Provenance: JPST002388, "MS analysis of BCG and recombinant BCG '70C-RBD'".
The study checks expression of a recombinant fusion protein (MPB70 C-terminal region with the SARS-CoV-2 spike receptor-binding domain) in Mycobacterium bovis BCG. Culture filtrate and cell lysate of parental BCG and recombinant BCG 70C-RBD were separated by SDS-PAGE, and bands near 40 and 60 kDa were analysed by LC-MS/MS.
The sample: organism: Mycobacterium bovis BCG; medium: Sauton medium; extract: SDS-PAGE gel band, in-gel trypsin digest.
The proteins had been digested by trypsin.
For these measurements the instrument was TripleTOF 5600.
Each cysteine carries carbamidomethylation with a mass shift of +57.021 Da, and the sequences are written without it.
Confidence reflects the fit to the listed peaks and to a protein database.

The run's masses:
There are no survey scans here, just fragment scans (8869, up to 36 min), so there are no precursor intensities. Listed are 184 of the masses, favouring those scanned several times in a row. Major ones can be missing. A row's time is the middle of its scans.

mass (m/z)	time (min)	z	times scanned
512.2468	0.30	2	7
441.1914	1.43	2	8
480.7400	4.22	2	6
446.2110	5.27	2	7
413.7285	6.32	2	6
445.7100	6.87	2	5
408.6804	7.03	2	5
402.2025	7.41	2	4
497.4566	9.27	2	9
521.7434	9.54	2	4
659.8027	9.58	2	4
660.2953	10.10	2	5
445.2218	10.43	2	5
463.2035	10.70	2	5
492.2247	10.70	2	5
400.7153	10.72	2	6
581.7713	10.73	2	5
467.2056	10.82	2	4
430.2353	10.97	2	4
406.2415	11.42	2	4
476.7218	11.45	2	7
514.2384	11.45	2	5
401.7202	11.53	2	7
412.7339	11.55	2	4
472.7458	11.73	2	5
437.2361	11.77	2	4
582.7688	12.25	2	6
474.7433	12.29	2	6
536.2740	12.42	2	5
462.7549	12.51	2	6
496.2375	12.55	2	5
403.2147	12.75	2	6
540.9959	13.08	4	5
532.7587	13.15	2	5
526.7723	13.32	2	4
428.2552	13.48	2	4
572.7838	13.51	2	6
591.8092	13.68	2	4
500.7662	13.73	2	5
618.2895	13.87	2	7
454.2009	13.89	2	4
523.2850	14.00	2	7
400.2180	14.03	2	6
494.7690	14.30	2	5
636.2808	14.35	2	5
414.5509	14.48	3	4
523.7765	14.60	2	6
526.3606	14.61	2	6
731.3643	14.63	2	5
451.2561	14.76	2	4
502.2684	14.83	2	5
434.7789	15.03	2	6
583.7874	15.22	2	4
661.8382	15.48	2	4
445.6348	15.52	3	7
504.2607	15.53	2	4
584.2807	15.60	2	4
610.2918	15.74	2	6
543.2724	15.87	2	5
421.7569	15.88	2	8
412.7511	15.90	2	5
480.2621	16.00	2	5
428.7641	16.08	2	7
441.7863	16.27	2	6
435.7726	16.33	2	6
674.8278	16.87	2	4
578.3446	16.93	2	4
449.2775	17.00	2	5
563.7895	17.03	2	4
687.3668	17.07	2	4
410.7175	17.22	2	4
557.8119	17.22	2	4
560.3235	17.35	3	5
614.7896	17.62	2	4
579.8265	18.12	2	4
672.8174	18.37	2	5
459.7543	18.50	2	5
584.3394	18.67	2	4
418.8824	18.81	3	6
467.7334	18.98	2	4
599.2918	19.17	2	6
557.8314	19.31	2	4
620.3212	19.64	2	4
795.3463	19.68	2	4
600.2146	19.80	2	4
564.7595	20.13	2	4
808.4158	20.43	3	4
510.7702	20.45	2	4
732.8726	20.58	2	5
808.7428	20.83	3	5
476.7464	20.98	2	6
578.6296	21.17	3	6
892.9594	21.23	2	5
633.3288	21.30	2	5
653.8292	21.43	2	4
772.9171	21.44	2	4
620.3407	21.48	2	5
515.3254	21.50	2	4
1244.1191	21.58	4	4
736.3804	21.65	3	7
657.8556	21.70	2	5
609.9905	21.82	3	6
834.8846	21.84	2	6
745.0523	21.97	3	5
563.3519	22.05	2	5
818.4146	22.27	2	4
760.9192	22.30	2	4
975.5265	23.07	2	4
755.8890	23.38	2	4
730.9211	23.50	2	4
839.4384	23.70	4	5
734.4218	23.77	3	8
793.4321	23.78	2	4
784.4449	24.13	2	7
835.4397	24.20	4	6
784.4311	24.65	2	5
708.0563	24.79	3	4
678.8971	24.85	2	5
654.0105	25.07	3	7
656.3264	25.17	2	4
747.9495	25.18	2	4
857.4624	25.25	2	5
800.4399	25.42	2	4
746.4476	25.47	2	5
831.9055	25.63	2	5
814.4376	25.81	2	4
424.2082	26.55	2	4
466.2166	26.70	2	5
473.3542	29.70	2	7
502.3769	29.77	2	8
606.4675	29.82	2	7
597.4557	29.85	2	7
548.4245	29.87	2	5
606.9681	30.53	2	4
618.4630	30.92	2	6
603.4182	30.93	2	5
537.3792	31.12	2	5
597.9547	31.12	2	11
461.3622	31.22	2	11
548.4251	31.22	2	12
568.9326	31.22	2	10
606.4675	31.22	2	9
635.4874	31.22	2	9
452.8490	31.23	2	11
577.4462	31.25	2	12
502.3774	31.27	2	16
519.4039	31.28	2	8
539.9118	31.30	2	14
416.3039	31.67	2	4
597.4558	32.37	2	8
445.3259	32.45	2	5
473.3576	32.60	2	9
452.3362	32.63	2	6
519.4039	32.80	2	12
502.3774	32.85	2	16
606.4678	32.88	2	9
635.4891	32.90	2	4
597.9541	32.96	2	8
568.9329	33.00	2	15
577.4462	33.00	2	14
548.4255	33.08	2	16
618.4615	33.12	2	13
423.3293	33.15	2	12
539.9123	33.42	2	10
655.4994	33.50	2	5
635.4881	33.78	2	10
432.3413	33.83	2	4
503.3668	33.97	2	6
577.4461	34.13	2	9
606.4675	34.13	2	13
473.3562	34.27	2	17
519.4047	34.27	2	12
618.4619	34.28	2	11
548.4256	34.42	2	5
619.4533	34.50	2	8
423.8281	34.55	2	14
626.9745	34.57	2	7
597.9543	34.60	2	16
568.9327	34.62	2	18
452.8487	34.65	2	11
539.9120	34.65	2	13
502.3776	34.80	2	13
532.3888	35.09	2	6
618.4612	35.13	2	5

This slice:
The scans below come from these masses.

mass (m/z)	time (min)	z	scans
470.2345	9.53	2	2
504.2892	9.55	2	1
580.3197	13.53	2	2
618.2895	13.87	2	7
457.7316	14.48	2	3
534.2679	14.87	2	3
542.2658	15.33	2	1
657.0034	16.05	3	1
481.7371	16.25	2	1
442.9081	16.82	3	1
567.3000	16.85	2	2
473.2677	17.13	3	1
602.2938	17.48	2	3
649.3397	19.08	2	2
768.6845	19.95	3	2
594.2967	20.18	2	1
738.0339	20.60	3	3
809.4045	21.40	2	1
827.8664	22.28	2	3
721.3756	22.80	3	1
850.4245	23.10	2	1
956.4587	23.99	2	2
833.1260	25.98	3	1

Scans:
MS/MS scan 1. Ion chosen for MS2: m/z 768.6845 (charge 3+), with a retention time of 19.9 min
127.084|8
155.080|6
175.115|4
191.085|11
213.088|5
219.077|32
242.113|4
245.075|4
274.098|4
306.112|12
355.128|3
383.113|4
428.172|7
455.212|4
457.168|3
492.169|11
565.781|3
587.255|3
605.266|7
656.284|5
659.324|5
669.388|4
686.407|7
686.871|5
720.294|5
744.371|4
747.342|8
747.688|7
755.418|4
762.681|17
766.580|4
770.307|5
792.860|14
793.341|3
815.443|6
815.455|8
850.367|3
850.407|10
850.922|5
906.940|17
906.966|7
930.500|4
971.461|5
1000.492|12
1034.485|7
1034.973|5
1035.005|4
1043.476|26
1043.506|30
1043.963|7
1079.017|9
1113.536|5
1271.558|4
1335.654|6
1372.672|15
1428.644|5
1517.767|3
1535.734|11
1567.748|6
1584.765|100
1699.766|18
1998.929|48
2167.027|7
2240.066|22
Call: M[Oxidation]ASGELDPDELAEDEANGLRR (99%)
Fragment ions:
y6: 686.41
y7: 815.44
y10²⁺: 565.78
y12: 1372.67
y13²⁺: 744.37
y14: 1584.77
y15: 1699.77
y15²⁺: 850.41
y16²⁺: 906.94
y17²⁺: 971.46
y18: 1998.93
y19²⁺: 1043.48
y20²⁺: 1079.02
b2: 219.08
b3: 306.11
b5: 492.17
b6: 605.27
b7: 720.29
y6-NH3: 669.39
y10-NH3: 1113.54
y14-NH3: 1567.75
y19-H2O²⁺: 1034.49
y19-NH3²⁺: 1034.97
b2-CH4SO: 155.08
b3-CH4SO: 242.11
b6-H2O: 587.26
b7-CH4SO: 656.28
a2: 191.09
prec-H2O³⁺: 762.68
internal DP: 213.09
internal DE: 245.08
internal ELDP: 455.21

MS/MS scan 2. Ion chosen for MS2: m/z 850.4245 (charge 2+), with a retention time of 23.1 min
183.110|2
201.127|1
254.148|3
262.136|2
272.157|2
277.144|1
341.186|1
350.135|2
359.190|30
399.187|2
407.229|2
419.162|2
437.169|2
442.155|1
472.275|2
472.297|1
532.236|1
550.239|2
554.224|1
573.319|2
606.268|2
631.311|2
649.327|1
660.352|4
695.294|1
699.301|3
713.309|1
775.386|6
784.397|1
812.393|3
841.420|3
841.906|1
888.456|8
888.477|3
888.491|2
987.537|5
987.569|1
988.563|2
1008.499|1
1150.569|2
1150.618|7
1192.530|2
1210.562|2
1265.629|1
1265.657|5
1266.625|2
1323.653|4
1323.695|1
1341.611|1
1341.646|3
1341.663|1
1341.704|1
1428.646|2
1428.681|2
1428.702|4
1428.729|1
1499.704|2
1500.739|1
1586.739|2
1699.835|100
Call: ISAYDYVLDSTIPDK (99%)
Fragment ions:
y2: 262.14
y3: 359.19
y4: 472.28
y5: 573.32
y6: 660.35
y7: 775.39
y8: 888.48
y9: 987.54
y10: 1150.62
y11: 1265.63
y12: 1428.68
y13: 1499.70
y14: 1586.74
b2: 201.13
b3: 272.16
b6: 713.31
b7: 812.39
b12: 1341.66
y3-H2O: 341.19
b2-H2O: 183.11
b3-H2O: 254.15
b5-H2O: 532.24
b6-H2O: 695.29
b11-H2O: 1210.56
b12-H2O: 1323.65
prec-H2O²⁺: 841.42
prec-NH3²⁺: 841.91
prec: 1699.84
internal AYD: 350.14

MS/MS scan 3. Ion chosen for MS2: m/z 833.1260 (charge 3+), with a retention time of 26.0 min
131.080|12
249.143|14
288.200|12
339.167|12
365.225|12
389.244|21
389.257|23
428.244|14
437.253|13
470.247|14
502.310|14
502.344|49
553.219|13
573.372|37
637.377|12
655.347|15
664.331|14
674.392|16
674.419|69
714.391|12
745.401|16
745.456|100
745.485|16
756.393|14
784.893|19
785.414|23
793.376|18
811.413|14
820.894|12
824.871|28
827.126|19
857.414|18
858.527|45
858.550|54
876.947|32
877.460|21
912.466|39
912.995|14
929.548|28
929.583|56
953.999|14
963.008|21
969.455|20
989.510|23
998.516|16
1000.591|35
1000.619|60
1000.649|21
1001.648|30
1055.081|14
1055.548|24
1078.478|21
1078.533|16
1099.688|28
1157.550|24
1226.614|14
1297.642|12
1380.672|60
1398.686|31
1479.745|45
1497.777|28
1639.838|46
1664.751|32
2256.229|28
Call: AGLPTSAEDKGAQATVAALATALTLR (99%)
Fragment ions:
y2: 288.20
y3: 389.26
y4: 502.34
y5: 573.37
y6: 674.42
y7: 745.46
y8: 858.55
y9: 929.58
y10: 1000.62
y11: 1099.69
y23: 2256.23
b13: 1226.61
b14: 1297.64
b15: 1398.69
b16: 1497.78
b17²⁺: 784.89
b18: 1639.84
b19²⁺: 876.95
b20²⁺: 912.47
b21²⁺: 963.01
b22²⁺: 998.52
b23²⁺: 1055.08
b15-H2O: 1380.67
b16-H2O: 1479.75
b18-H2O²⁺: 811.41
b21-H2O²⁺: 954.00
b22-H2O²⁺: 989.51
prec-H2O³⁺: 827.13

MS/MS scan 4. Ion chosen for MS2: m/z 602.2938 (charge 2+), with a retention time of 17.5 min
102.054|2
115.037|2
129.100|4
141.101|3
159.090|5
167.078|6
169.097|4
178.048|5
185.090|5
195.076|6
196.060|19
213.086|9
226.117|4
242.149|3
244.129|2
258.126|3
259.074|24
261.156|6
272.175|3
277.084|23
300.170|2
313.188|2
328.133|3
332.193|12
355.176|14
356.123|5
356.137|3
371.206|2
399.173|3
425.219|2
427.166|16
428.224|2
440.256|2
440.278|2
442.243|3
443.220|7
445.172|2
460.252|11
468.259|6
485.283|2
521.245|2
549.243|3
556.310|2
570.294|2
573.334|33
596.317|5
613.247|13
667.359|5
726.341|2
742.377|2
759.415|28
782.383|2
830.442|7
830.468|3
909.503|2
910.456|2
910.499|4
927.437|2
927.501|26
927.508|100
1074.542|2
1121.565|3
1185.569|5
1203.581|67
Call: EM[Oxidation]PAWLQANK (99%)
Fragment ions:
y2: 261.16
y3: 332.19
y4: 460.25
y5: 573.33
y6: 759.42
y7: 830.44
y8: 927.50
y9: 1074.54
b2: 277.08
b4: 445.17
y1-H2O: 129.10
y2-NH3: 244.13
y4-H2O: 442.24
y4-NH3: 443.22
y5-NH3: 556.31
y6-NH3: 742.38
b2-CH4SO: 213.09
b2-H2O: 259.07
b3-H2O: 356.12
b4-H2O: 427.17
b5-H2O: 613.25
a1: 102.05
prec-CH4SO²⁺: 570.29
prec: 1203.58
internal PA-CO: 141.10
internal PA: 169.10
internal LQ: 242.15
internal AW: 258.13
internal WL-CO: 272.18
internal WL: 300.17
internal LQA: 313.19
internal PAW: 355.18
internal AWL: 371.21
internal PAWL: 468.26
internal PAWLQ: 596.32
internal PAWLQA: 667.36
immonium W: 159.09

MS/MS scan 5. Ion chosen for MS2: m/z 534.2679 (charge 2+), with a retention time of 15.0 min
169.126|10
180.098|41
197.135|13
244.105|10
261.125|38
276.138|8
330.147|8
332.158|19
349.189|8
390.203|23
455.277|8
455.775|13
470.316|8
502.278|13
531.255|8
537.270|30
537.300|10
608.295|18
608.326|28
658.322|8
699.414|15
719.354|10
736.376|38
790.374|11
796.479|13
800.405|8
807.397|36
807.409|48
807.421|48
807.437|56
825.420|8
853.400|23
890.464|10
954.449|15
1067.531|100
Call: LM[Oxidation]AQAFGASR (99%)
Fragment ions:
y4: 390.20
y5: 537.27
y6: 608.33
y7: 736.38
y8: 807.41
y9: 954.45
b2: 261.13
b3: 332.16
b5: 531.26
y7-NH3: 719.35
y8-NH3: 790.37

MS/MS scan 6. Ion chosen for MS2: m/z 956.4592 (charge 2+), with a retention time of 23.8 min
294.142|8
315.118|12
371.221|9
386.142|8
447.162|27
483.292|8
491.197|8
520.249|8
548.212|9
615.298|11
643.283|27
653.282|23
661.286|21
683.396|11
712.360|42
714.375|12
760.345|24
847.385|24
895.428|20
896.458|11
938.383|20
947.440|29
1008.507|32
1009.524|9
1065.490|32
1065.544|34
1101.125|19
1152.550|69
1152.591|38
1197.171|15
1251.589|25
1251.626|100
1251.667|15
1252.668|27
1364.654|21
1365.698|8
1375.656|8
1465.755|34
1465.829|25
Call: GGNW[Dioxidation]TIVSGLEIDEFSR (85%)
Fragment ions:
y5: 653.28
y7: 895.43
y8: 1008.51
y10: 1152.55
y11: 1251.63
y13: 1465.76
b4: 447.16
b5: 548.21
b6: 661.29
b8: 847.39
y4-H2O: 520.25
b6-H2O: 643.28
prec-H2O²⁺: 947.44

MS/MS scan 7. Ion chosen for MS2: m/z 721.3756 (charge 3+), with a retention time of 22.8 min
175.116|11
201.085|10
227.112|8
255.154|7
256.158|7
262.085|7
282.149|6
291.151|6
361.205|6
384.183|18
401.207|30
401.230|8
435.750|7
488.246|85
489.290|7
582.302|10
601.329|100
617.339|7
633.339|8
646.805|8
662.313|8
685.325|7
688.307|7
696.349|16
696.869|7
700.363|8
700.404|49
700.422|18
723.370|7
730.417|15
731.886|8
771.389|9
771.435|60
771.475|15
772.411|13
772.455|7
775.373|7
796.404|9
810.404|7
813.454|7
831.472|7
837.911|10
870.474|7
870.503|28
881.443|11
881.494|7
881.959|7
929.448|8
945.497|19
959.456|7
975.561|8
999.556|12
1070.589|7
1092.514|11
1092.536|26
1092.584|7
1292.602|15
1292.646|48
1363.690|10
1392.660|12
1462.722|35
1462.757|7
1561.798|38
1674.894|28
Call: VVGLTM[Oxidation]LTGGM[Oxidation]AEVAVLSPER (99%)
Fragment ions:
y1: 175.12
y3: 401.21
y4: 488.25
y5: 601.33
y6: 700.40
y7: 771.44
y8: 870.50
y8²⁺: 435.75
y9: 999.56
y10: 1070.59
b6: 617.34
b7: 730.42
b8: 831.47
b10: 945.50
b11: 1092.54
b13: 1292.60
b15: 1462.72
b16: 1561.80
b17: 1674.89
y3-NH3: 384.18
y16-H2O²⁺: 837.91
b8-H2O: 813.45
b9-H2O: 870.47
internal AE: 201.09
internal GGM[Oxidation]: 262.09

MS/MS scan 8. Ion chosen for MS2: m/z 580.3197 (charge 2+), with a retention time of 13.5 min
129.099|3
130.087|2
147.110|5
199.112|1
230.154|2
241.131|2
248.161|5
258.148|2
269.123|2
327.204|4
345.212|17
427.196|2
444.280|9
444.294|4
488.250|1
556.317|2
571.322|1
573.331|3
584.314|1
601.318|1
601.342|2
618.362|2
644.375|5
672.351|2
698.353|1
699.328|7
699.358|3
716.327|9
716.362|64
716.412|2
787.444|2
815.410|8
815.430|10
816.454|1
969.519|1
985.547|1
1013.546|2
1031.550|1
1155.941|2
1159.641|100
Call: RETTLDVPTK (99%)
Fragment ions:
y1: 147.11
y2: 248.16
y3: 345.21
y4: 444.28
b4: 488.25
b5: 601.34
b6: 716.36
b7: 815.43
b9: 1013.55
y1-NH3: 130.09
y2-H2O: 230.15
y3-H2O: 327.20
b2-NH3: 269.12
b5-NH3: 584.31
b6-H2O: 698.35
b6-NH3: 699.33
prec-H2O²⁺: 571.32
prec: 1159.64

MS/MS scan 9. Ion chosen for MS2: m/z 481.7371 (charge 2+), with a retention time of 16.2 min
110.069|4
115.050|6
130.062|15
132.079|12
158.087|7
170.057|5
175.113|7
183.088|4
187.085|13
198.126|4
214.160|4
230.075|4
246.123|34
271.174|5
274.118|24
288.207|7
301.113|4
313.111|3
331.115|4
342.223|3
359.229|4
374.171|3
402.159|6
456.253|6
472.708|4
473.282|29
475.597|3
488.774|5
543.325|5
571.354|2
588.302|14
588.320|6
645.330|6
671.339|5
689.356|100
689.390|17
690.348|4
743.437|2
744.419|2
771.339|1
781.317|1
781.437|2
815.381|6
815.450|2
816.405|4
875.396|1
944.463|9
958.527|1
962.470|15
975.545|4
Call: SWTDNAIR (98%)
Fragment ions:
y4: 473.28
y6: 689.36
b2: 274.12
y2-NH3: 271.17
y4-NH3: 456.25
a2: 246.12
prec: 962.47
internal DN: 230.08
internal DNA: 301.11
internal TDNA: 402.16

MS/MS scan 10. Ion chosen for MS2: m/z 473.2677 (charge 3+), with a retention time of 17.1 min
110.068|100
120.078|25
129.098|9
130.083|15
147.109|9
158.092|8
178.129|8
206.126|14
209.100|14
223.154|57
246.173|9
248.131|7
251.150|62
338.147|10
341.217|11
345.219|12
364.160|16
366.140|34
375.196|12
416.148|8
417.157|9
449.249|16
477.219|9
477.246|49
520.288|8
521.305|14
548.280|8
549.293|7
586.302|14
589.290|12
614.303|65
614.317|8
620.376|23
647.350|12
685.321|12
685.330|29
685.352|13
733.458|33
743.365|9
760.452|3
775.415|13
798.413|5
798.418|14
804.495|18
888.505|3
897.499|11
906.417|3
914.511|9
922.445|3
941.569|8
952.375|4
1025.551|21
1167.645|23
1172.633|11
Call: HLPEHAIVQFVK (99%)
Fragment ions:
y4: 521.31
y5: 620.38
y6: 733.46
y7: 804.50
y8: 941.57
y10: 1167.65
b2: 251.15
b4: 477.25
b5: 614.30
b6: 685.35
b7: 798.42
b8: 897.50
b8²⁺: 449.25
b9: 1025.55
b10: 1172.63
a2: 223.15
internal EHA: 338.15
internal IVQ: 341.22
internal PEH: 364.16
internal PEHAI: 548.28
internal PEHAIV: 647.35
immonium F: 120.08

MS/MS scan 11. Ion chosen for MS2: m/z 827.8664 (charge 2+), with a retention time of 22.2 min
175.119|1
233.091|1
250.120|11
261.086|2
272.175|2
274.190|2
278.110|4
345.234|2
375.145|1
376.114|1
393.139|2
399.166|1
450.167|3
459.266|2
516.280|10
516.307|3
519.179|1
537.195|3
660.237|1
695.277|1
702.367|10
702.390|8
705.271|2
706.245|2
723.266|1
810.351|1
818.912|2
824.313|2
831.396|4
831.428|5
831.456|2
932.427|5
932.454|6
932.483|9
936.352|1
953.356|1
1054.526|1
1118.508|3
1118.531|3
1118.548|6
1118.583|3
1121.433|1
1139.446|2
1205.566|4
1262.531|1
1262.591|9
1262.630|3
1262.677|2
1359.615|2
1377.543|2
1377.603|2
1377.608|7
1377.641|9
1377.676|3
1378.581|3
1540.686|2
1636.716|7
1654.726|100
Call: NYDGSWTEWGNAVR (99%)
Fragment ions:
y1: 175.12
y2: 274.19
y4: 459.27
y5: 516.28
y6: 702.37
y7: 831.40
y8: 932.45
y9: 1118.53
y10: 1205.57
y11: 1262.59
y12: 1377.61
y13: 1540.69
b2: 278.11
b3: 393.14
b4: 450.17
b5: 537.20
b6: 723.27
b7: 824.31
b8: 953.36
b9: 1139.45
y12-H2O: 1359.62
b2-NH3: 261.09
b3-NH3: 376.11
b5-H2O: 519.18
b6-H2O: 705.27
b6-NH3: 706.25
b8-NH3: 936.35
b9-H2O: 1121.43
a2: 250.12
a6: 695.28
prec: 1654.73

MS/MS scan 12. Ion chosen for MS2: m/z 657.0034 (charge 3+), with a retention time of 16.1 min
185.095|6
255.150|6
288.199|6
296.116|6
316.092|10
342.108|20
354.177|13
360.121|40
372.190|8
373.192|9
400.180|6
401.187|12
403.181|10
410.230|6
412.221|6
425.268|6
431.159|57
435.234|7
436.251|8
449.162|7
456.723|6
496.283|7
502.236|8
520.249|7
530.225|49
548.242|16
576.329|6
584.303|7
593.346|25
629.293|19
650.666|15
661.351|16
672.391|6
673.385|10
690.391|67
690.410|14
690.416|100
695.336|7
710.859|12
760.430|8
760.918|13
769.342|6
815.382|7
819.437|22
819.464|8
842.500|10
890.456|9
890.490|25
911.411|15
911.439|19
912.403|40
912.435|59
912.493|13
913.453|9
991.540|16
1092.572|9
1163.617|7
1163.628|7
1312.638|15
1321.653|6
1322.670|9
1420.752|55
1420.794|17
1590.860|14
Call: ETM[Oxidation]AVVSAATTAEPPAHLR picked at isotope +1 (99%)
Fragment ions:
y2: 288.20
y3: 425.27
y5: 593.35
y6: 690.41
y7: 819.44
y7²⁺: 410.23
y8: 890.49
y9: 991.54
y10: 1092.57
y11: 1163.62
y13²⁺: 661.35
y14: 1420.75
y15²⁺: 760.43
y16: 1590.86
b4: 449.16
b5: 548.24
y5-NH3: 576.33
y6-NH3: 673.39
b3-H2O: 360.12
b4-H2O: 431.16
b5-H2O: 530.23
b6-H2O: 629.29
prec-H2O³⁺: 650.67
internal TTAE: 403.18

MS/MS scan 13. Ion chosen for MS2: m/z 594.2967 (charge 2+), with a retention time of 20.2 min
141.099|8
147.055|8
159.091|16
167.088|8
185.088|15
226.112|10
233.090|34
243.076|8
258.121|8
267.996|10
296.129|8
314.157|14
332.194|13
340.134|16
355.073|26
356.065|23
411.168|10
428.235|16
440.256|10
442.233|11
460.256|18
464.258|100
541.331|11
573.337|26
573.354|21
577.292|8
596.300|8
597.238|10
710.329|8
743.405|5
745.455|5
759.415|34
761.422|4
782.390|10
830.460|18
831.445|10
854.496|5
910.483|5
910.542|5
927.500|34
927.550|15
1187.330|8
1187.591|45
Compared with scan 4, this peptide measures about 15.99 Da lighter. The peaks in common include scan 4's y3, y4, y5, y6, y7 and y8.
Call: EMPAWLQANK (99%)
Fragment ions:
y3: 332.19
y4: 460.26
y5: 573.34
y6: 759.42
y7: 830.46
y8: 927.50
y8²⁺: 464.26
y8-NH3: 910.48
b2-H2O: 243.08
b3-H2O: 340.13
b4-H2O: 411.17
b5-H2O: 597.24
b6-H2O: 710.33
prec: 1187.59
immonium W: 159.09

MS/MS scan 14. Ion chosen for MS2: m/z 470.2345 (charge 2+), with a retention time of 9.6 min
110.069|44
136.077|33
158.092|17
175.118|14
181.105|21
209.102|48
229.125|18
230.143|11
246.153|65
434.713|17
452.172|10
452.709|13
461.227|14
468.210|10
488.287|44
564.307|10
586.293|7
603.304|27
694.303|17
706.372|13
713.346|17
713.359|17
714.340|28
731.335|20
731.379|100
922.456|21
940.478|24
Call: AHQDLEAR (99%)
Fragment ions:
y1: 175.12
y2: 246.15
y4: 488.29
y5: 603.30
y6: 731.38
y7²⁺: 434.71
b2: 209.10
b6: 694.30
y1-NH3: 158.09
y2-NH3: 229.13
y5-NH3: 586.29
y6-H2O: 713.36
y6-NH3: 714.34
a2: 181.11
prec-H2O²⁺: 461.23
immonium H: 110.07

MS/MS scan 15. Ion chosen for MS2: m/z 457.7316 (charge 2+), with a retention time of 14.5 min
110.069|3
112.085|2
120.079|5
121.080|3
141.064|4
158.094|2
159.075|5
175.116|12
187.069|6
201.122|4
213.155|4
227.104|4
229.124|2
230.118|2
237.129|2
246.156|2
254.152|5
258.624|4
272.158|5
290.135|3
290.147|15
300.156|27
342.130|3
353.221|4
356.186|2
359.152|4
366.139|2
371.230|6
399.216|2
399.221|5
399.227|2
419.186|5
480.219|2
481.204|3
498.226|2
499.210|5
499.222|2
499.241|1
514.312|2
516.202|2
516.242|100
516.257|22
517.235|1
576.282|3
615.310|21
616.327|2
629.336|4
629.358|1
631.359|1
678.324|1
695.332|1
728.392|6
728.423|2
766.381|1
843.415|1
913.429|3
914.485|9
Call: ADLVPEDR (99%)
Fragment ions:
y1: 175.12
y2: 290.15
y3: 419.19
y4: 516.24
y4²⁺: 258.62
y5: 615.31
y6: 728.39
y7: 843.42
b2: 187.07
b3: 300.16
b4: 399.22
y1-NH3: 158.09
y4-H2O: 498.23
y4-NH3: 499.21
y6-NH3²⁺: 356.19
a2: 159.08
a3: 272.16
a4: 371.23
internal PE: 227.10
internal PED: 342.13

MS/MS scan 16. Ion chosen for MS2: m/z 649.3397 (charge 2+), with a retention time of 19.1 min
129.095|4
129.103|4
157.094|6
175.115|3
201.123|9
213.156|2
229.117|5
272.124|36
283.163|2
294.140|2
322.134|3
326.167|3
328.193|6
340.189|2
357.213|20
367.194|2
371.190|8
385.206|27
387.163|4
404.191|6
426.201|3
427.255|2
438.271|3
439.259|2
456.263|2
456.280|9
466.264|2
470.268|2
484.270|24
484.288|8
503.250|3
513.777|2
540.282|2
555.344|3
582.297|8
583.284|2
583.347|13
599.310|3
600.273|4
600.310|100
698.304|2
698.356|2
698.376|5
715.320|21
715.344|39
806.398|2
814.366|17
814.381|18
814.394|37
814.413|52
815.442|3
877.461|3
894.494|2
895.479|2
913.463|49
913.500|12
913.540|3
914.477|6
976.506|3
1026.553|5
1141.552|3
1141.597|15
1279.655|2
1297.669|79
Call: GVDIVVDPVGGDR (99%)
Fragment ions:
y4: 404.19
y5: 503.25
y6: 600.31
y7: 715.34
y8: 814.41
y9: 913.46
y10: 1026.55
y10²⁺: 513.78
y11: 1141.60
b2: 157.09
b3: 272.12
b4: 385.21
b5: 484.27
b6: 583.35
b7: 698.38
b9: 894.49
y4-NH3: 387.16
y6-H2O: 582.30
y6-NH3: 583.28
y7-NH3: 698.30
y9-H2O: 895.48
b4-H2O: 367.19
b5-H2O: 466.26
a2: 129.10
a4: 357.21
a5: 456.28
prec: 1297.67
internal DI-CO: 201.12
internal DI: 229.12
internal PVGGD: 426.20
internal VDIV: 427.26

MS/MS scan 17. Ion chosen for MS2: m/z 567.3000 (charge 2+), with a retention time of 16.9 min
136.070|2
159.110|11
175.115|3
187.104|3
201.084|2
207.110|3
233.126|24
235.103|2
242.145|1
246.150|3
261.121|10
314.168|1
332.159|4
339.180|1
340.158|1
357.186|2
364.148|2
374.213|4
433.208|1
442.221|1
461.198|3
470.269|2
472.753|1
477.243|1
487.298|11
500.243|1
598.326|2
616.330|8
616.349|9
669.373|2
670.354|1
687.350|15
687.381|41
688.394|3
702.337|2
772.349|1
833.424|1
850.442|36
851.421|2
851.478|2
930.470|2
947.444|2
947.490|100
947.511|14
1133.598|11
Call: SVPYAELQAR (99%)
Fragment ions:
y3: 374.21
y4: 487.30
y5: 616.35
y6: 687.38
y7: 850.44
y8: 947.49
y3-NH3: 357.19
y4-NH3: 470.27
y5-H2O: 598.33
y6-H2O: 669.37
y6-NH3: 670.35
y7-NH3: 833.42
y8-NH3: 930.47
b5-H2O: 500.24
a2: 159.11
prec: 1133.60
internal PY: 261.12
internal PYA: 332.16
internal YAE: 364.15

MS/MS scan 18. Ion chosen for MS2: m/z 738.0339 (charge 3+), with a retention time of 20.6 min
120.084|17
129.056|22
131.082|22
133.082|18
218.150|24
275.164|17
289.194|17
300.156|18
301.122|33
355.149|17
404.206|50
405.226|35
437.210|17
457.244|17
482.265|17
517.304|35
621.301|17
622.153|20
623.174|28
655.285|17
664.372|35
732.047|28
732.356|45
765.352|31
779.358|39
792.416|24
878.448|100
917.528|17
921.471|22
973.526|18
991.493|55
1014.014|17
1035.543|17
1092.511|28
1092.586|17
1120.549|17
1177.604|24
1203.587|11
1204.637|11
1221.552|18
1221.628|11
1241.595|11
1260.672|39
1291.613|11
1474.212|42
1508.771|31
Call: not identified

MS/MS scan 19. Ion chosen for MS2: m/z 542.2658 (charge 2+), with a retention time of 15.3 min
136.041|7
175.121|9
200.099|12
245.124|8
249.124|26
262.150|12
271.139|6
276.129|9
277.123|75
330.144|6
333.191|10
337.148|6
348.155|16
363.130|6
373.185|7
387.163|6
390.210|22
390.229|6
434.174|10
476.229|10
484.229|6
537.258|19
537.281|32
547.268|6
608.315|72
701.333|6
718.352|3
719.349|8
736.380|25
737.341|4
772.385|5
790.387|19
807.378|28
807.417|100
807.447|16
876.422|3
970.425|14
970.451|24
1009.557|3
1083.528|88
Compared with scan 5, the neutral mass is about 16.00 Da heavier. Recurring here: that scan's y4, y5, y6, y7 and y8. Shifted by that mass: that scan's b2 to 277.12, b3 to 348.16, y9 to 970.45.
Call: LM[Dioxidation]AQAFGASR (90%)
Fragment ions:
y1: 175.12
y2: 262.15
y3: 333.19
y4: 390.21
y5: 537.28
y6: 608.32
y7: 736.38
y8: 807.42
y9: 970.45
b2: 277.12
b3: 348.16
y2-NH3: 245.12
y4-NH3: 373.19
y7-H2O: 718.35
y7-NH3: 719.35
y8-NH3: 790.39
b3-H2O: 330.14
a2: 249.12
prec: 1083.53
internal AQA: 271.14
internal M[Dioxidation]AQA: 434.17

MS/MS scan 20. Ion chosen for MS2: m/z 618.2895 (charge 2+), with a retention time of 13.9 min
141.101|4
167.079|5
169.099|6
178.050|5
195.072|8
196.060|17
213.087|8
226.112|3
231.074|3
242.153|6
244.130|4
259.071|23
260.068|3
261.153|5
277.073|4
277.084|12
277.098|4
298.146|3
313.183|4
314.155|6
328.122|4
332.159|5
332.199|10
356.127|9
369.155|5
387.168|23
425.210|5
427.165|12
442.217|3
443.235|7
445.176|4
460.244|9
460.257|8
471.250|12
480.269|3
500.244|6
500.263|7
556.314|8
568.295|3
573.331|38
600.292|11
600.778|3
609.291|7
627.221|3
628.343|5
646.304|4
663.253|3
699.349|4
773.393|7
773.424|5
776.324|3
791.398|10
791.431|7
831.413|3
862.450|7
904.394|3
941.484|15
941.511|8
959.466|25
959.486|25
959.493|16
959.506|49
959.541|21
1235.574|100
Compared with scan 4, this peptide measures about 31.99 Da heavier. The peaks in common include scan 4's b2, b4, y2, y3, y4 and y5. Moved by the same mass: that scan's y6 to 791.40, y7 to 862.45, y8 to 959.49.
Call: EM[Oxidation]PAW[Dioxidation]LQANK (90%)
Fragment ions:
y2: 261.15
y3: 332.20
y4: 460.26
y5: 573.33
y6: 791.40
y7: 862.45
y8: 959.49
b2: 277.08
b4: 445.18
b5: 663.25
b6: 776.32
b7: 904.39
y2-NH3: 244.13
y5-NH3: 556.31
b2-CH4SO: 213.09
b2-H2O: 259.07
b3-H2O: 356.13
b4-H2O: 427.17
prec-H2O²⁺: 609.29
prec: 1235.57
internal PAW[Dioxidation]: 387.17
internal PAW[Dioxidation]LQA: 699.35

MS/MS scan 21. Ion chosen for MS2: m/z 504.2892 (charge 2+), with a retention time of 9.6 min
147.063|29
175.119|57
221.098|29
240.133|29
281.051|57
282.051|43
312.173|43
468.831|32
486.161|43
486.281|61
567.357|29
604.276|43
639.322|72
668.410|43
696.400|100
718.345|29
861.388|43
Call: LVRPTEHR (98%)
Fragment ions:
y1: 175.12
y2: 312.17
y5: 639.32
b5: 567.36
b6: 696.40
a6: 668.41

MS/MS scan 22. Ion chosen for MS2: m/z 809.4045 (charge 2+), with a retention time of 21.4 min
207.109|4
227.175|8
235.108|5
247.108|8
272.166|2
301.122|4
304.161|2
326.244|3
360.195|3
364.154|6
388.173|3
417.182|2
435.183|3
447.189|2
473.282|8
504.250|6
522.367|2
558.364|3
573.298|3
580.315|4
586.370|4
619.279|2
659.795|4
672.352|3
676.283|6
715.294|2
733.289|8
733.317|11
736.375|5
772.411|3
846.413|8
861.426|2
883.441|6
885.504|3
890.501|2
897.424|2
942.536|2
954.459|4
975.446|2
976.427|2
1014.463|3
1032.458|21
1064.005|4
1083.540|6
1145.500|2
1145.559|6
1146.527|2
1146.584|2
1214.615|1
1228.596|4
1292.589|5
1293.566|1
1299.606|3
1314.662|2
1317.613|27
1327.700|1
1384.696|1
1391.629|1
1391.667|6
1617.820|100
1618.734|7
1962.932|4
Call: LIVM[Oxidation]IGEIGGDAEER (90%)
Fragment ions:
y2: 304.16
y4: 504.25
y5: 619.28
y6: 676.28
y7: 733.32
y9: 975.45
y10: 1032.46
y11: 1145.56
y12: 1292.59
y13: 1391.63
b2: 227.18
b3: 326.24
b4: 473.28
b5: 586.37
b8: 885.50
b9: 942.54
b13: 1314.66
y7-H2O: 715.29
y10-H2O: 1014.46
b5-CH4SO: 522.37
prec: 1617.82
internal IVM[Oxidation]: 360.20

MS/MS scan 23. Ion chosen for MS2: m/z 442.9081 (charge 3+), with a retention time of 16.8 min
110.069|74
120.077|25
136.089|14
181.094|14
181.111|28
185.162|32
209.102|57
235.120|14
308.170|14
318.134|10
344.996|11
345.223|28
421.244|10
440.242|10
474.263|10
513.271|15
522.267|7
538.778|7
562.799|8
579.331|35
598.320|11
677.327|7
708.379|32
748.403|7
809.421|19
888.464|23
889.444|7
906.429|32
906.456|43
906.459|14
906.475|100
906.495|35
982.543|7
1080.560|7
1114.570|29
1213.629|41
Call: LVAHPTESFGLR (99%)
Fragment ions:
y3: 345.22
y5: 579.33
y6: 708.38
y7: 809.42
y8: 906.48
y9²⁺: 522.27
y10: 1114.57
y11: 1213.63
b7: 748.40
y8-H2O: 888.46
y8-NH3: 889.44
y9-H2O²⁺: 513.27
y11-H2O²⁺: 598.32
a2: 185.16
internal HP: 235.12
immonium H: 110.07

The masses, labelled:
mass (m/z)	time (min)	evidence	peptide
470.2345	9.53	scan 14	AHQDLEAR
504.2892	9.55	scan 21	LVRPTEHR
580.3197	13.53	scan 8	RETTLDVPTK
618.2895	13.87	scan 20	EM[Oxidation]PAW[Dioxidation]LQANK
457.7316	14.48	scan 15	ADLVPEDR
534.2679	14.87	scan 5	LM[Oxidation]AQAFGASR
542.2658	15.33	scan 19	LM[Dioxidation]AQAFGASR
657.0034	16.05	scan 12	ETM[Oxidation]AVVSAATTAEPPAHLR picked at isotope +1
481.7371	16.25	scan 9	SWTDNAIR
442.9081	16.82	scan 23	LVAHPTESFGLR
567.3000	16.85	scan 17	SVPYAELQAR
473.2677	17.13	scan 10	HLPEHAIVQFVK
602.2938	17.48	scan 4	EM[Oxidation]PAWLQANK
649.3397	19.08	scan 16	GVDIVVDPVGGDR
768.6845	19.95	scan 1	M[Oxidation]ASGELDPDELAEDEANGLRR
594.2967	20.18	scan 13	EMPAWLQANK
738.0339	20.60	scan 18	unknown
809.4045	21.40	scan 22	LIVM[Oxidation]IGEIGGDAEER
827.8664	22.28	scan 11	NYDGSWTEWGNAVR
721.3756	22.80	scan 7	VVGLTM[Oxidation]LTGGM[Oxidation]AEVAVLSPER
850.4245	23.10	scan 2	ISAYDYVLDSTIPDK
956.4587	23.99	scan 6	GGNW[Dioxidation]TIVSGLEIDEFSR
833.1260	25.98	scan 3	AGLPTSAEDKGAQATVAALATALTLR